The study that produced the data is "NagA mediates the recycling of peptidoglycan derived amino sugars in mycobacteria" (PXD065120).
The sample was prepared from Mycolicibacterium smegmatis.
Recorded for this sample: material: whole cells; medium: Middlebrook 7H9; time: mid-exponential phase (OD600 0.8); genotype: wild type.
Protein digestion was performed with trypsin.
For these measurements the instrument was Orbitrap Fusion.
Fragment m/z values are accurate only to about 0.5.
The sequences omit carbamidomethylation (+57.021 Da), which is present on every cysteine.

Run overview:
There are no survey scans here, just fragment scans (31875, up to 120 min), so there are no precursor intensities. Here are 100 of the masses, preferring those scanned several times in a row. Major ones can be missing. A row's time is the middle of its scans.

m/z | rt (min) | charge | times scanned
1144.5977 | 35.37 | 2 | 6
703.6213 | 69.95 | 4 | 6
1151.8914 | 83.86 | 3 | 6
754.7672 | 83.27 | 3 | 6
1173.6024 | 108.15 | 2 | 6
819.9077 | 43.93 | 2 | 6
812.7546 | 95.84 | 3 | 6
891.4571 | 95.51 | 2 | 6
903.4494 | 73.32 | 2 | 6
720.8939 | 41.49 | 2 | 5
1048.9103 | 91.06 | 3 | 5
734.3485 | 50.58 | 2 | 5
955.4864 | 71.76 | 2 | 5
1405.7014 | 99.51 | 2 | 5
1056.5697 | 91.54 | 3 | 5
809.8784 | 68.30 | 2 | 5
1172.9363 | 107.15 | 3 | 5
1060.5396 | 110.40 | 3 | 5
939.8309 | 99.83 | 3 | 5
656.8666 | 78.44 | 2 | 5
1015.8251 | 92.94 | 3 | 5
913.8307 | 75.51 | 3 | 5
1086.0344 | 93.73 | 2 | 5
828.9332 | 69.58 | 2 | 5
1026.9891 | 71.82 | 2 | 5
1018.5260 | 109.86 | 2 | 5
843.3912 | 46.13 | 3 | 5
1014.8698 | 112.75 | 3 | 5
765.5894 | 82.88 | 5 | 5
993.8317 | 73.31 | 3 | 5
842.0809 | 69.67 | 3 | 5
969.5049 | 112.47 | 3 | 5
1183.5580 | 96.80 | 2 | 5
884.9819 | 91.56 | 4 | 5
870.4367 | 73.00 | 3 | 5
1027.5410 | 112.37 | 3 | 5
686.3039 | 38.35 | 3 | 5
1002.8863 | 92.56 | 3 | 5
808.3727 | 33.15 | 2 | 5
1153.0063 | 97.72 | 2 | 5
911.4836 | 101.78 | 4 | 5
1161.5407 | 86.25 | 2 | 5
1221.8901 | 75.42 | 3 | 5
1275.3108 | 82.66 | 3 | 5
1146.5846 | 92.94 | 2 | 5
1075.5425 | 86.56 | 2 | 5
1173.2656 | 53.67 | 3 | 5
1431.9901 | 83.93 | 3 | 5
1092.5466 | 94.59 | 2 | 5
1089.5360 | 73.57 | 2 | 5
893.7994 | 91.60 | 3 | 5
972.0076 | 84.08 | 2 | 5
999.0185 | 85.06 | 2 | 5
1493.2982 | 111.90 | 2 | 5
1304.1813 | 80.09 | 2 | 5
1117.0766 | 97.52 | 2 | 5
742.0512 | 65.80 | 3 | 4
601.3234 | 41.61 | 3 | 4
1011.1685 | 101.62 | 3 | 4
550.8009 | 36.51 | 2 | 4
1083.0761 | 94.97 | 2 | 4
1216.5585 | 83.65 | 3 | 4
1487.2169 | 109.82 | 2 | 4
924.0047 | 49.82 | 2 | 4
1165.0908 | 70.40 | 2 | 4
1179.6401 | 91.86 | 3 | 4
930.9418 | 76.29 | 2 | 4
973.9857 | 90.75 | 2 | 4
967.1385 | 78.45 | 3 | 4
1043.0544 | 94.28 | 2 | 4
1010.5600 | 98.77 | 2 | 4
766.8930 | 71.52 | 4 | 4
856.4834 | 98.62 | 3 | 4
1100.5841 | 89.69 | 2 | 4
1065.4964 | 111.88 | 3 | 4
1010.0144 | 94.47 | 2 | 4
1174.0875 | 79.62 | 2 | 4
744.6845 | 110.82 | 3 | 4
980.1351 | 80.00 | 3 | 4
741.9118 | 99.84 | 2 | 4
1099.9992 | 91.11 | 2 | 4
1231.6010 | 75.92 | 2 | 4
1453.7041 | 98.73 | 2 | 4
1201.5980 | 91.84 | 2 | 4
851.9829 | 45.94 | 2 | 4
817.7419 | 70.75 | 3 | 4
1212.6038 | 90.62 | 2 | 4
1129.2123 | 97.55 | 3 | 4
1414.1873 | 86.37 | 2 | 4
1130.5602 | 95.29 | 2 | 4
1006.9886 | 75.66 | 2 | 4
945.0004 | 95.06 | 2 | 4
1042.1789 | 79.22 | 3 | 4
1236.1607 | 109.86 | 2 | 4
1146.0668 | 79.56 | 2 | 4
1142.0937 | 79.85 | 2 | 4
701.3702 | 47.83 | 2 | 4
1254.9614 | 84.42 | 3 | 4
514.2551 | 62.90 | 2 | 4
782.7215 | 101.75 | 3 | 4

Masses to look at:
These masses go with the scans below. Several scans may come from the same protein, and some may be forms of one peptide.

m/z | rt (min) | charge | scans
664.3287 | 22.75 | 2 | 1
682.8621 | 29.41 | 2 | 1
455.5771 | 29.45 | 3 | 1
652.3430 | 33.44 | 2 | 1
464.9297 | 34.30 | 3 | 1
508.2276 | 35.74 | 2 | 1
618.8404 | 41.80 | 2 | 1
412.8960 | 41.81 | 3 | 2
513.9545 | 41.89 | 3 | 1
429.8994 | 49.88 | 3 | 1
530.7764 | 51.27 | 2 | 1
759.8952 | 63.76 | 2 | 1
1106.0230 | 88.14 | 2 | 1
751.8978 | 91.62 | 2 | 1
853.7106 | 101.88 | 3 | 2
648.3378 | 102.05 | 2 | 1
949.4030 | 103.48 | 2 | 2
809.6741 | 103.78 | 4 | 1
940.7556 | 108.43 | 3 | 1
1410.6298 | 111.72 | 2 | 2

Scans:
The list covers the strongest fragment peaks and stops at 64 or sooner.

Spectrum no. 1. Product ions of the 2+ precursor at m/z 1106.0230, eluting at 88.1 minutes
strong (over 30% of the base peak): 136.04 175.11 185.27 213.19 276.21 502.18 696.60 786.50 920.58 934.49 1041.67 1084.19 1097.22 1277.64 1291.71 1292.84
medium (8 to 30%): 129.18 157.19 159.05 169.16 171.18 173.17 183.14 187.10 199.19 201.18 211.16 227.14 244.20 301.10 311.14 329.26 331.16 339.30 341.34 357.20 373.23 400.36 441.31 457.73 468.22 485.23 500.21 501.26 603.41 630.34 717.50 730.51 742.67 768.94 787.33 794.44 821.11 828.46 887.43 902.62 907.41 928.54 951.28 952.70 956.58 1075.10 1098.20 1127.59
Match: EAYRVSIDELDWMTPETR (prob. 99%)
Protein: PgPepO oligopeptidase Metallo peptidase MEROPS family M13 (MSMEI_0227, I7FCS2)
Fragment matches: 136.04: immonium Y, 157.19: y1-H2O, 159.05: immonium W, 173.17: a2, 175.11: y1, 183.14: b2-H2O, 201.18: b2, 276.21: y2, 485.23: y4-NH3, 502.18: y4 or b4-H2O, 603.41: y5, 920.58: y7, 934.49: b8, 1041.67: y17++, 1097.22: p-H2O++, 1277.64: y10, 1291.71: b11, 1292.84: b11 isotope

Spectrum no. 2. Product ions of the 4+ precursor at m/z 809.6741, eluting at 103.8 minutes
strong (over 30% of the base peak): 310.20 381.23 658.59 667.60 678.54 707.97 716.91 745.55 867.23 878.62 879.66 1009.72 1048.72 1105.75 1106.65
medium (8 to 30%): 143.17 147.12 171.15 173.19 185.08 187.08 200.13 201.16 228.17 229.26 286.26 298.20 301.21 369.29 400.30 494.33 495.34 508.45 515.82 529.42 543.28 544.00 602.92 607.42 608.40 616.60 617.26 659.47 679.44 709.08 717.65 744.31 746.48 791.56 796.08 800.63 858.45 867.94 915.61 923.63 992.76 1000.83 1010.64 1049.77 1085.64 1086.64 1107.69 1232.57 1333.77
Match: GLDPSHHVNGAFTVGENIGDLGGLSIALLAYK (prob. 99%)
Protein: PgPepO oligopeptidase Metallo peptidase MEROPS family M13 (MSMEI_0227, I7FCS2)
Fragment matches: 143.17: a2, 147.12: y1, 171.15: b2, 286.26: b3, 310.20: y2, 381.23: y3, 494.33: y4, 495.34: y4 isotope, 543.28: b11++, 607.42: y5, 667.60: b13++ or y13++, 678.54: y6, 679.44: y6 isotope, 716.91: b14++, 744.31: b7, 745.55: b15++, 791.56: y7, 867.23: b17++, 878.62: y8, 923.63: b18++, 1009.72: b20++, 1048.72: y10, 1049.77: y10 isotope, 1085.64: b11 or b22-H2O++, 1105.75: y11, 1106.65: y11 isotope, 1232.57: b12, 1333.77: y13 or b13

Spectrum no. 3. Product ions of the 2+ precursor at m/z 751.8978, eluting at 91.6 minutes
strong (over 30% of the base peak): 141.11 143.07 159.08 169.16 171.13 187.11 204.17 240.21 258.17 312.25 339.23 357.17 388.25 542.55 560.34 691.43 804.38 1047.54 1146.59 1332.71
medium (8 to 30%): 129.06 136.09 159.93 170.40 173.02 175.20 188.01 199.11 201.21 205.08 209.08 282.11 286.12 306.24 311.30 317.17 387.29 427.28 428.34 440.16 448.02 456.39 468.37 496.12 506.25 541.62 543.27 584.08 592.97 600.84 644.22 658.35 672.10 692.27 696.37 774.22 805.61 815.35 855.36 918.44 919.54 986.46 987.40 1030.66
Match: AVSVVENLMGDALGK (prob. 99%)
Protein: PgPepO oligopeptidase Metallo peptidase MEROPS family M13 (MSMEI_0227, I7FCS2)
Fragment matches: 129.06: y1-H2O, 143.07: a2, 171.13: b2, 187.11: y2-NH3, 204.17: y2, 240.21: b3-H2O, 258.17: b3, 317.17: y3, 339.23: b4-H2O, 357.17: b4, 388.25: y4, 428.34: a5, 456.39: b5, 543.27: y6-NH3, 560.34: y6, 691.43: y7, 692.27: y7 isotope, 804.38: y8, 918.44: y9, 919.54: y9 isotope, 1047.54: y10, 1146.59: y11, 1332.71: y13

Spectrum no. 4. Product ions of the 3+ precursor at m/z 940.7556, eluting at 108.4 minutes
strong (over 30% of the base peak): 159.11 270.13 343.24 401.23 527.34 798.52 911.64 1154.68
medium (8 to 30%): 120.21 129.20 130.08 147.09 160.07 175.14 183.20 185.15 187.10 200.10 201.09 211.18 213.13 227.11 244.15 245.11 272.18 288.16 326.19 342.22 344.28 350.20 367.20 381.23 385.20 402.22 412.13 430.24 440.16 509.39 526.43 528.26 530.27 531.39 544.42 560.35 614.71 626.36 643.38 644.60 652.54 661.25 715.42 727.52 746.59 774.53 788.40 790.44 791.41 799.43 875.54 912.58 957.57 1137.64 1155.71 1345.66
Match: NIDDFYEAFDVTENDELFLEPER (prob. 90%)
Protein: PgPepO oligopeptidase Metallo peptidase MEROPS family M13 (MSMEI_0227, I7FCS2)
Fragment matches: 120.21: immonium F, 175.14: y1, 200.10: a2, 211.18: b2-NH3, 326.19: b3-NH3, 343.24: b3, 401.23: y3, 402.22: y3 isotope, 430.24: a4, 440.16: b4-H2O, 530.27: y4, 626.36: y5-NH3, 643.38: y5, 746.59: y12++, 790.44: y6, 791.41: y6 isotope

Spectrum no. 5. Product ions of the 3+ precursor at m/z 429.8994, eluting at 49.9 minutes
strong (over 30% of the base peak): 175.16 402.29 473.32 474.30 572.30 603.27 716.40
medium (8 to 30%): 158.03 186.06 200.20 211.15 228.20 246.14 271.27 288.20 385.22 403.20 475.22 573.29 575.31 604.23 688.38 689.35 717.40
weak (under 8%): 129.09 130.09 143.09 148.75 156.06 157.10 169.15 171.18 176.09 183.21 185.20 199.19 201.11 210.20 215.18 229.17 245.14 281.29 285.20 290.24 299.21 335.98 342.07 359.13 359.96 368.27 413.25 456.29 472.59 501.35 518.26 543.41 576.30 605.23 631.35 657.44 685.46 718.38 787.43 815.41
Match: ARMDELVANLR (prob. 99%)
Protein: PgPepO oligopeptidase Metallo peptidase MEROPS family M13 (MSMEI_0227, I7FCS2)
Fragment matches: 158.03: y1-NH3, 175.16: y1, 200.20: a2, 210.20: b2-H2O, 211.15: b2-NH3, 228.20: b2, 271.27: y2-NH3, 288.20: y2, 359.13: b3, 385.22: y3-NH3, 402.29: y3, 403.20: y3 isotope, 473.32: y4, 572.30: y5, 573.29: y5 isotope, 603.27: b5, 604.23: b5 isotope, 685.46: y6, 716.40: b6, 717.40: b6 isotope, 815.41: b7

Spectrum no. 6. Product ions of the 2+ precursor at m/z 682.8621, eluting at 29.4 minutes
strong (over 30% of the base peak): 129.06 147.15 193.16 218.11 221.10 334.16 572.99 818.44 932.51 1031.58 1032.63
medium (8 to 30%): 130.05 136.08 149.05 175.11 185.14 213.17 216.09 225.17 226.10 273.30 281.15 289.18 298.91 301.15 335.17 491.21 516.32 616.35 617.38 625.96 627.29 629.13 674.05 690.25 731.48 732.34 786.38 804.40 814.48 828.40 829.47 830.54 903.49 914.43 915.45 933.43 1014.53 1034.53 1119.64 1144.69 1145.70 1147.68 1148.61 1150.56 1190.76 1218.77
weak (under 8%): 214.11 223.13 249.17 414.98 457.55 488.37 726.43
Match: GYIVNSDRELAK (prob. 99%)
Protein: PgPepO oligopeptidase Metallo peptidase MEROPS family M13 (MSMEI_0227, I7FCS2)
Fragment matches: 129.06: y1-H2O, 136.08: immonium Y, 147.15: y1, 193.16: a2, 218.11: y2, 221.10: b2, 334.16: b3, 516.32: y9++, 572.99: y10++, 616.35: y5 or b6-H2O, 674.05: p-H2O++, 731.48: y6, 818.44: y7, 915.45: y8-NH3, 932.51: y8, 933.43: y8 isotope, 1014.53: y9-NH3, 1031.58: y9, 1032.63: y9 isotope, 1034.53: b9, 1119.64: a10, 1144.69: y10, 1145.70: y10 isotope, 1147.68: b10, 1148.61: b10 isotope, 1218.77: b11

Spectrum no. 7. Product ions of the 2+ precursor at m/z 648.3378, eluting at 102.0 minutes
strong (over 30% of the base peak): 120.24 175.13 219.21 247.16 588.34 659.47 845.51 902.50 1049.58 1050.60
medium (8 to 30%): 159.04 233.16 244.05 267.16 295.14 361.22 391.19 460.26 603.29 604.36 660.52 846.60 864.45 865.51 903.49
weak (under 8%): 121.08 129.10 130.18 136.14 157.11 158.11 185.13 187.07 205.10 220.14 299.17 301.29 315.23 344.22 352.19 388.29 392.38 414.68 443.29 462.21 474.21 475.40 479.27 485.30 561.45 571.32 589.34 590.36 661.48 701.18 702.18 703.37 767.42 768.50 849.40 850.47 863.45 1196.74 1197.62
Match: VFFGWAQVWR (prob. 99%)
Protein: PgPepO oligopeptidase Metallo peptidase MEROPS family M13 (MSMEI_0227, I7FCS2)
Fragment matches: 120.24: immonium F, 157.11: y1-H2O, 159.04: immonium W, 175.13: y1, 219.21: a2, 247.16: b2, 344.22: y2-NH3, 361.22: y2, 443.29: y3-NH3, 460.26: y3, 571.32: y4-NH3, 588.34: y4, 589.34: y4 isotope, 659.47: y5, 660.52: y5 isotope, 845.51: y6, 846.60: y6 isotope, 902.50: y7, 903.49: y7 isotope, 1049.58: y8, 1050.60: y8 isotope, 1196.74: y9, 1197.62: y9 isotope

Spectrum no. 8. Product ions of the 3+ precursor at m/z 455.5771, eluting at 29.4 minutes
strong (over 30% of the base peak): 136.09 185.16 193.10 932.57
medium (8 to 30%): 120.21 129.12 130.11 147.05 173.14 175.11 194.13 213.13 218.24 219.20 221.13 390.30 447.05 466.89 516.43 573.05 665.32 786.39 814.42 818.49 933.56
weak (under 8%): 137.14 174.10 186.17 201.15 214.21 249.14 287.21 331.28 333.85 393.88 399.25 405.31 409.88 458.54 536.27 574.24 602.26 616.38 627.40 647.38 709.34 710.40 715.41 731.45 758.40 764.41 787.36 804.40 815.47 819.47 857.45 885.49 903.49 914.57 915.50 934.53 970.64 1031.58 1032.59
The same neutral mass as scan 6, at another charge and at about the same time. Shared peaks include that scan's y1, y2, y6, y7, y8, y9, y9++ and y10++.
Match: GYIVNSDRELAK (prob. 99%)
Protein: PgPepO oligopeptidase Metallo peptidase MEROPS family M13 (MSMEI_0227, I7FCS2)
Fragment matches: 129.12: y1-H2O, 136.09: immonium Y, 147.05: y1, 193.10: a2, 201.15: y2-NH3, 218.24: y2, 221.13: b2, 331.28: y3, 405.31: a4, 409.88: y7++, 466.89: y8++, 516.43: y9++, 573.05: y10++, 731.45: y6, 818.49: y7, 819.47: y7 isotope, 915.50: y8-NH3, 932.57: y8, 933.56: y8 isotope, 1031.58: y9, 1032.59: y9 isotope

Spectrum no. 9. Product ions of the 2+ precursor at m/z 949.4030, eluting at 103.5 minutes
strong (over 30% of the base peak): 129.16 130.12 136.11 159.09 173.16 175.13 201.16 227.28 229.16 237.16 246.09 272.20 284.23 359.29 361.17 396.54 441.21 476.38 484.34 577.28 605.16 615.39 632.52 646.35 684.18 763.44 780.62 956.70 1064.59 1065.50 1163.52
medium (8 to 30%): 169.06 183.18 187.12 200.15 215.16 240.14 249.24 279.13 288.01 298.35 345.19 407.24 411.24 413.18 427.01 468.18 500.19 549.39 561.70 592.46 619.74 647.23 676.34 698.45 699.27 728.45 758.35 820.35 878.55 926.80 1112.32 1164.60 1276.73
Match: YDGDGNLVDWWTDADR (prob. 99%)
Protein: PgPepO oligopeptidase Metallo peptidase MEROPS family M13 (MSMEI_0227, I7FCS2)
Fragment matches: 159.09: immonium W, 175.13: y1, 279.13: b2, 361.17: y3, 476.38: y4, 577.28: y5, 605.16: b6-NH3, 763.44: y6, 1064.59: y8, 1163.52: y9, 1164.60: y9 isotope, 1276.73: y10

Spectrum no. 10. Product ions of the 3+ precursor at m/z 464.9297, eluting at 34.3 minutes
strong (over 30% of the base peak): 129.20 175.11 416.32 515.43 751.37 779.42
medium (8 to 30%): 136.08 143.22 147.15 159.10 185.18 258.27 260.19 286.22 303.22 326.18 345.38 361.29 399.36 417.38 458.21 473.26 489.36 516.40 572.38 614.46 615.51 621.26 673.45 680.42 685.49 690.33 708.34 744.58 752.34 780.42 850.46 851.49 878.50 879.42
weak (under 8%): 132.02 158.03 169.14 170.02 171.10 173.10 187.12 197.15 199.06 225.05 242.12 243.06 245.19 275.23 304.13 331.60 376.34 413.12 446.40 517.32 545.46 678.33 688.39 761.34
Match: WRDYSAVVIKR (prob. 99%)
Protein: PgPepO oligopeptidase Metallo peptidase MEROPS family M13 (MSMEI_0227, I7FCS2)
Fragment matches: 136.08: immonium Y, 158.03: y1-NH3, 159.10: immonium W, 175.11: y1, 258.27: y4++ or y7+++, 286.22: y2-NH3, 303.22: y2, 326.18: b2-NH3, 416.32: y3, 417.38: y3 isotope, 458.21: b3, 489.36: b8++, 515.43: y4, 516.40: y4 isotope, 614.46: y5, 615.51: y5 isotope, 621.26: b4, 685.49: y6, 690.33: b5-H2O, 708.34: b5, 761.34: b6-H2O, 779.42: b6, 780.42: b6 isotope, 878.50: b7, 879.42: b7 isotope

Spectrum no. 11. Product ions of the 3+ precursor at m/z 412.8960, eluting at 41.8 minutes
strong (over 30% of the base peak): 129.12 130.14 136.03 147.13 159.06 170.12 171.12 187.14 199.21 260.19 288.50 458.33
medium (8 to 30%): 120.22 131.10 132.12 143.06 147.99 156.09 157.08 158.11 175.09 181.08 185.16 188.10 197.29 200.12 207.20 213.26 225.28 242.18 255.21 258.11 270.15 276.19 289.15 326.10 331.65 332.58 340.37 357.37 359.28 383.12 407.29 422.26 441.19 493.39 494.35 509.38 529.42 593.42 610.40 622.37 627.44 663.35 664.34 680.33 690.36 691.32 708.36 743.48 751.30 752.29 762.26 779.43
Relative to scan 10, this peptide measures about 156.10 Da lighter. Recurring here: scan 10's b5. Shifted by that mass: that scan's y2 to 147.13 (y1 here), y3 to 260.19 (y2 here), y4 to 359.28 (y3 here), y5 to 458.33 (y4 here), y6 to 529.42 (y5 here).
Match: WRDYSAVVIK (prob. 99%)
Protein: PgPepO oligopeptidase Metallo peptidase MEROPS family M13 (MSMEI_0227, I7FCS2)
Fragment matches: 129.12: y1-H2O, 136.03: immonium Y, 147.13: y1, 159.06: immonium W, 242.18: y2-H2O, 260.19: y2, 359.28: y3, 441.19: b3-NH3, 458.33: y4, 529.42: y5, 690.36: b5-H2O, 691.32: b5-H2O isotope, 708.36: b5, 779.43: y7 or b6

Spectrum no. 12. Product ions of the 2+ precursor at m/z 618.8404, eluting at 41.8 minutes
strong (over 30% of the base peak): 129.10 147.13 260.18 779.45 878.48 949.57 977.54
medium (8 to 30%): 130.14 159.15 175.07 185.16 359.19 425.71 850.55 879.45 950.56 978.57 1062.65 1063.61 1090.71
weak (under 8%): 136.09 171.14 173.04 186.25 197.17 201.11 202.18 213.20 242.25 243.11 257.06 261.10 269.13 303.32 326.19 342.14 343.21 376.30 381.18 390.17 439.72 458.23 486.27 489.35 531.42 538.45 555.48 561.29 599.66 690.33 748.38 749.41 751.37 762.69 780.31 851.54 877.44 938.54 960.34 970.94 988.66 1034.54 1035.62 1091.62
The same neutral mass as scan 11, at another charge and at about the same time. Recurring here: that scan's y1, y2 and y3.
Match: WRDYSAVVIK (prob. 99%)
Protein: PgPepO oligopeptidase Metallo peptidase MEROPS family M13 (MSMEI_0227, I7FCS2)
Fragment matches: 129.10: y1-H2O, 136.09: immonium Y, 147.13: y1, 242.25: y2-H2O, 260.18: y2, 326.19: b2-NH3, 343.21: b2, 359.19: y3, 458.23: b3, 690.33: b5-H2O, 751.37: a6, 779.45: y7, 780.31: y7 isotope, 850.55: a7, 877.44: y8-NH3, 878.48: b7, 879.45: b7 isotope, 977.54: b8, 978.57: b8 isotope, 1062.65: a9, 1090.71: b9, 1091.62: b9 isotope

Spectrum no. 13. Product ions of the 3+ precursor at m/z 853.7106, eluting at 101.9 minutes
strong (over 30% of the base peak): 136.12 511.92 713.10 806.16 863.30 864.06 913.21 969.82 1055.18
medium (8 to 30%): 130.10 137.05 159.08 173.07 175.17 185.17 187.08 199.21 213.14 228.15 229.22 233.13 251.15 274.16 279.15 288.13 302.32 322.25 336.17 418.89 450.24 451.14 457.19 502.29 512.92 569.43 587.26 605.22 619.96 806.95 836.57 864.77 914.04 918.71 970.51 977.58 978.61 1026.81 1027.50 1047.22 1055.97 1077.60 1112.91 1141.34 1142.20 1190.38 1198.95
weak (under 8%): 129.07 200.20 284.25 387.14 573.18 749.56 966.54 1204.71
Match: YDGDGNLVDWWTDADRTEFGAR (prob. 99%)
Protein: PgPepO oligopeptidase Metallo peptidase MEROPS family M13 (MSMEI_0227, I7FCS2)
Fragment matches: 136.12: immonium Y, 159.08: immonium W, 175.17: y1, 228.15: y2-H2O, 251.15: a2, 279.15: b2, 336.17: b3, 418.89: y7++, 450.24: y4, 511.92: y9++, 569.43: y10++, 605.22: b6-NH3, 619.96: y11++, 713.10: y12++, 806.16: y13++, 836.57: y7, 863.30: y14++, 913.21: y15++, 969.82: y16++, 1026.81: y17++, 1055.18: y18++, 1112.91: y19++, 1141.34: y20++, 1198.95: y21++

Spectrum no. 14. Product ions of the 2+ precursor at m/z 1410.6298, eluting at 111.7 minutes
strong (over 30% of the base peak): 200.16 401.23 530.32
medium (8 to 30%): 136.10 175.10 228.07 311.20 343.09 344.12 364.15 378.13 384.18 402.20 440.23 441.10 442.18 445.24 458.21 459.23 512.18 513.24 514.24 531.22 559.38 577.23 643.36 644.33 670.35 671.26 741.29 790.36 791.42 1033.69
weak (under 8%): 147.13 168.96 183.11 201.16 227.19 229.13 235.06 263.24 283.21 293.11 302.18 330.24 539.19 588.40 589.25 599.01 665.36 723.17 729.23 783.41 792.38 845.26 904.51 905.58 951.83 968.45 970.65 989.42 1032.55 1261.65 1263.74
Same neutral mass as scan 4, at another charge, but 3 min later. The peaks in common include that scan's b3, y1, y3, y4, y5 and y6.
Match: NIDDFYEAFDVTENDELFLEPER (prob. 99%)
Protein: PgPepO oligopeptidase Metallo peptidase MEROPS family M13 (MSMEI_0227, I7FCS2)
Fragment matches: 136.10: immonium Y, 175.10: y1, 200.16: a2, 228.07: b2, 343.09: b3, 384.18: y3-NH3, 401.23: y3, 402.20: y3 isotope, 440.23: b4-H2O, 441.10: b4-NH3, 458.21: b4, 459.23: b4 isotope, 512.18: y4-H2O, 513.24: y4-NH3, 530.32: y4, 577.23: a5, 643.36: y5, 790.36: y6, 968.45: b8, 1032.55: y8, 1261.65: y10

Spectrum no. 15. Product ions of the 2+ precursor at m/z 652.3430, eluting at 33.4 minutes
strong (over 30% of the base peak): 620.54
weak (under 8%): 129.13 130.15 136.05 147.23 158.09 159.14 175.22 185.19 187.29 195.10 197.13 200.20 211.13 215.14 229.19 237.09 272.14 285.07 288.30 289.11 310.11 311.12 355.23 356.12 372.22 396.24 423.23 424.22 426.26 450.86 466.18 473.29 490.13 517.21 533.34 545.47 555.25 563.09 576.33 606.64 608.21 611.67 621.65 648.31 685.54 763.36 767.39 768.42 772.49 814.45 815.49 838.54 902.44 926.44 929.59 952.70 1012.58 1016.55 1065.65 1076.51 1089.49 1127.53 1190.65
Match: ARM(ox)DELVANLR (prob. 90%)
Protein: PgPepO oligopeptidase Metallo peptidase MEROPS family M13 (MSMEI_0227, I7FCS2)
Fragment matches: 175.22: y1, 211.13: b2-NH3, 685.54: y6, 814.45: b7-NH3, 815.49: b7-NH3 isotope, 929.59: y8

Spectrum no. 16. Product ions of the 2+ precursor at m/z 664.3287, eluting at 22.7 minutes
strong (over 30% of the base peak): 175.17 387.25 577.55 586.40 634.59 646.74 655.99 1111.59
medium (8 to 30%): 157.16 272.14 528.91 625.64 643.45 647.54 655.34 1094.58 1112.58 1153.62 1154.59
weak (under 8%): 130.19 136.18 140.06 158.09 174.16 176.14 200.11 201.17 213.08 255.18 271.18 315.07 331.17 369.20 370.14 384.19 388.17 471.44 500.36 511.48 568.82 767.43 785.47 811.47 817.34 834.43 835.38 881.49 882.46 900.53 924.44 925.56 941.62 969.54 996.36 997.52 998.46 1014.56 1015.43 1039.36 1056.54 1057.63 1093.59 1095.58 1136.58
Match: RDDLYGNYRR (prob. 99%)
Protein: PgPepO oligopeptidase Metallo peptidase MEROPS family M13 (MSMEI_0227, I7FCS2)
Fragment matches: 136.18: immonium Y, 157.16: y1-H2O, 175.17: y1, 255.18: b2-NH3, 272.14: b2, 331.17: y2, 369.20: b3-H2O, 370.14: b3-NH3, 387.25: b3, 388.17: b3 isotope, 471.44: y7++, 500.36: b4, 528.91: y8++, 577.55: b9++ or y9-H2O++, 586.40: y9++, 655.34: p-H2O++, 811.47: y6-NH3, 817.34: b7-NH3, 834.43: b7, 835.38: b7 isotope, 924.44: y7-NH3, 925.56: y7-NH3 isotope, 941.62: y7, 969.54: a8, 997.52: b8, 998.46: b8 isotope, 1056.54: y8, 1057.63: y8 isotope, 1136.58: b9-NH3, 1153.62: b9

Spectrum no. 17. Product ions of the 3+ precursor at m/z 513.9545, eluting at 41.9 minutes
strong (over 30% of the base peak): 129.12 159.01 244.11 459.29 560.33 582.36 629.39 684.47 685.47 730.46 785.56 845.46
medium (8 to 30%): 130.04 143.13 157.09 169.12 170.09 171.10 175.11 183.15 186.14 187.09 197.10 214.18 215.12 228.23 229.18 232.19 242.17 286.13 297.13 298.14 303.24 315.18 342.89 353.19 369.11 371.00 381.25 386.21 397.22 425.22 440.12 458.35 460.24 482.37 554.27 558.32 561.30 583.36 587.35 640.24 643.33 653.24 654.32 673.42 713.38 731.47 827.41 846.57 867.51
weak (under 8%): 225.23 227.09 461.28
Match: GKEAPVIDGLTGVQR (prob. 99%)
Protein: PgPepO oligopeptidase Metallo peptidase MEROPS family M13 (MSMEI_0227, I7FCS2)
Fragment matches: 157.09: y1-H2O, 169.12: b2-NH3, 175.11: y1, 186.14: b2, 242.17: b5++, 286.13: y2-NH3, 297.13: b3-H2O, 303.24: y2, 315.18: b3, 386.21: b4, 459.29: y4, 460.24: y4 isotope, 560.33: y5, 561.30: y5 isotope, 582.36: b6, 583.36: b6 isotope, 673.42: y6, 730.46: y7, 731.47: y7 isotope, 845.46: y8, 846.57: y8 isotope, 867.51: b9

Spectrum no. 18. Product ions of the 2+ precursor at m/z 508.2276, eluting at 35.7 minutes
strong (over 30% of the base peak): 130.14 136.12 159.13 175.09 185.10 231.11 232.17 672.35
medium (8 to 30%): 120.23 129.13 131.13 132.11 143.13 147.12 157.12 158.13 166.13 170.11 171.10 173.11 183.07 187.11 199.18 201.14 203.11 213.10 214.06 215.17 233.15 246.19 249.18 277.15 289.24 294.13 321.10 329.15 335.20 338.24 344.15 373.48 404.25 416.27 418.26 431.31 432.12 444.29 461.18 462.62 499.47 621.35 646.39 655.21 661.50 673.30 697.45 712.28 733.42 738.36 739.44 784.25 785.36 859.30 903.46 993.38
Match: DDLYGNYR (prob. 95%)
Protein: PgPepO oligopeptidase Metallo peptidase MEROPS family M13 (MSMEI_0227, I7FCS2)
Fragment matches: 136.12: immonium Y, 157.12: y1-H2O, 175.09: y1, 203.11: a2, 213.10: b2-H2O, 231.11: b2, 338.24: y2, 344.15: b3, 499.47: p-H2O++, 672.35: y5, 673.30: y5 isotope, 785.36: y6

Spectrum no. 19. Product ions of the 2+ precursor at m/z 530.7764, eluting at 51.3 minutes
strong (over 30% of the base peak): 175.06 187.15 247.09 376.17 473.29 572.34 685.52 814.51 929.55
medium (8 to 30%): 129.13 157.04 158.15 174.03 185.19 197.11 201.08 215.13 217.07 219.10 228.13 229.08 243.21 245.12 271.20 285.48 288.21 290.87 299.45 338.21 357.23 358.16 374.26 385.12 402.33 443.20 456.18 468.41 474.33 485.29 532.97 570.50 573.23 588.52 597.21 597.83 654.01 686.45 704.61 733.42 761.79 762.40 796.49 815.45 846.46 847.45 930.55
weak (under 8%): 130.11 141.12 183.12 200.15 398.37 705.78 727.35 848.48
Against scan 5, this peptide measures about 227.14 Da lighter. Recurring here: scan 5's y1, y2, y3, y4, y5 and y6. Moved by the same mass: scan 5's b5 to 376.17 (b3 here).
Match: MDELVANLR (prob. 99%)
Protein: PgPepO oligopeptidase Metallo peptidase MEROPS family M13 (MSMEI_0227, I7FCS2)
Fragment matches: 158.15: y1-NH3, 175.06: y1, 219.10: a2, 229.08: b2-H2O, 247.09: b2, 271.20: y2-NH3, 288.21: y2, 358.16: b3-H2O, 376.17: b3, 402.33: y3, 473.29: y4, 474.33: y4 isotope, 572.34: y5, 573.23: y5 isotope, 685.52: y6, 686.45: y6 isotope, 796.49: y7-H2O, 814.51: y7, 815.45: y7 isotope, 929.55: y8, 930.55: y8 isotope

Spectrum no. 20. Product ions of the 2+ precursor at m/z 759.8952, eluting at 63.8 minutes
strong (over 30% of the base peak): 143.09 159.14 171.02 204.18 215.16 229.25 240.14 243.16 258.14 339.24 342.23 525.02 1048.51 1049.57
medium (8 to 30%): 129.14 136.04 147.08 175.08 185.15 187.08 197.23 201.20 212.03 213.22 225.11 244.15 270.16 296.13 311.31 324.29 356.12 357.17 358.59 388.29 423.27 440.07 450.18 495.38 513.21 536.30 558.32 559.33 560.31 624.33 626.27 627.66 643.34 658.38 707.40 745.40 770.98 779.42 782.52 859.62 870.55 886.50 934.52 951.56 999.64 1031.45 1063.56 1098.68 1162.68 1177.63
Relative to scan 3, the neutral mass is about 15.99 Da heavier. The peaks in common include that scan's b2, b3, b4, y2, y4 and y6. Shifted by that mass: that scan's y7 to 707.40, y9 to 934.52, y10 to 1063.56, y11 to 1162.68.
Match: AVSVVENLM(ox)GDALGK (prob. 99%)
Protein: PgPepO oligopeptidase Metallo peptidase MEROPS family M13 (MSMEI_0227, I7FCS2)
Fragment matches: 129.14: y1-H2O, 143.09: a2, 147.08: y1, 171.02: b2, 187.08: y2-NH3, 204.18: y2, 240.14: b3-H2O, 258.14: b3, 339.24: b4-H2O, 357.17: b4, 388.29: y4, 560.31: y6, 707.40: y7, 934.52: y9, 1063.56: y10, 1162.68: y11

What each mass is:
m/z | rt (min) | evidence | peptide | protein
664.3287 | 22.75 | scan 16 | RDDLYGNYRR | PgPepO oligopeptidase Metallo peptidase MEROPS family M13 (I7FCS2)
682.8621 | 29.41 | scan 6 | GYIVNSDRELAK | PgPepO oligopeptidase Metallo peptidase MEROPS family M13 (I7FCS2)
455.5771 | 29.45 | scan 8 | GYIVNSDRELAK | PgPepO oligopeptidase Metallo peptidase MEROPS family M13 (I7FCS2)
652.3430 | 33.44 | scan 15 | ARM(ox)DELVANLR | PgPepO oligopeptidase Metallo peptidase MEROPS family M13 (I7FCS2)
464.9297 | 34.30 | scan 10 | WRDYSAVVIKR | PgPepO oligopeptidase Metallo peptidase MEROPS family M13 (I7FCS2)
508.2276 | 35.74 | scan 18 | DDLYGNYR | PgPepO oligopeptidase Metallo peptidase MEROPS family M13 (I7FCS2)
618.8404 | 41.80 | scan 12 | WRDYSAVVIK | PgPepO oligopeptidase Metallo peptidase MEROPS family M13 (I7FCS2)
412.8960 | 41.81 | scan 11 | WRDYSAVVIK | PgPepO oligopeptidase Metallo peptidase MEROPS family M13 (I7FCS2)
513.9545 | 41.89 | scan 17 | GKEAPVIDGLTGVQR | PgPepO oligopeptidase Metallo peptidase MEROPS family M13 (I7FCS2)
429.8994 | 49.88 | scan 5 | ARMDELVANLR | PgPepO oligopeptidase Metallo peptidase MEROPS family M13 (I7FCS2)
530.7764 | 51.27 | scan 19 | MDELVANLR | PgPepO oligopeptidase Metallo peptidase MEROPS family M13 (I7FCS2)
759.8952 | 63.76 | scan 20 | AVSVVENLM(ox)GDALGK | PgPepO oligopeptidase Metallo peptidase MEROPS family M13 (I7FCS2)
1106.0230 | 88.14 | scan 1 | EAYRVSIDELDWMTPETR | PgPepO oligopeptidase Metallo peptidase MEROPS family M13 (I7FCS2)
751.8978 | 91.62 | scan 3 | AVSVVENLMGDALGK | PgPepO oligopeptidase Metallo peptidase MEROPS family M13 (I7FCS2)
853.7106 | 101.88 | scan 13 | YDGDGNLVDWWTDADRTEFGAR | PgPepO oligopeptidase Metallo peptidase MEROPS family M13 (I7FCS2)
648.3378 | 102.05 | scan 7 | VFFGWAQVWR | PgPepO oligopeptidase Metallo peptidase MEROPS family M13 (I7FCS2)
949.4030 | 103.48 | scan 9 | YDGDGNLVDWWTDADR | PgPepO oligopeptidase Metallo peptidase MEROPS family M13 (I7FCS2)
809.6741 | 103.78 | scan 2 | GLDPSHHVNGAFTVGENIGDLGGLSIALLAYK | PgPepO oligopeptidase Metallo peptidase MEROPS family M13 (I7FCS2)
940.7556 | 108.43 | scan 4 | NIDDFYEAFDVTENDELFLEPER | PgPepO oligopeptidase Metallo peptidase MEROPS family M13 (I7FCS2)
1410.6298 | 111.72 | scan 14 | NIDDFYEAFDVTENDELFLEPER | PgPepO oligopeptidase Metallo peptidase MEROPS family M13 (I7FCS2)

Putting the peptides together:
- Scans 1, 2, 3, 4, 5, 6, 7, 8, 9, 10, 11, 12, 13, 14, 15, 16, 17, 18, 19 and 20: 15 peptides of PgPepO oligopeptidase Metallo peptidase MEROPS family M13 (MSMEI_0227, I7FCS2). These scans cover residues 334-348, 361-389, 409-440, 512-533, 548-579, 584-608 and 638-660 of its 666 residues.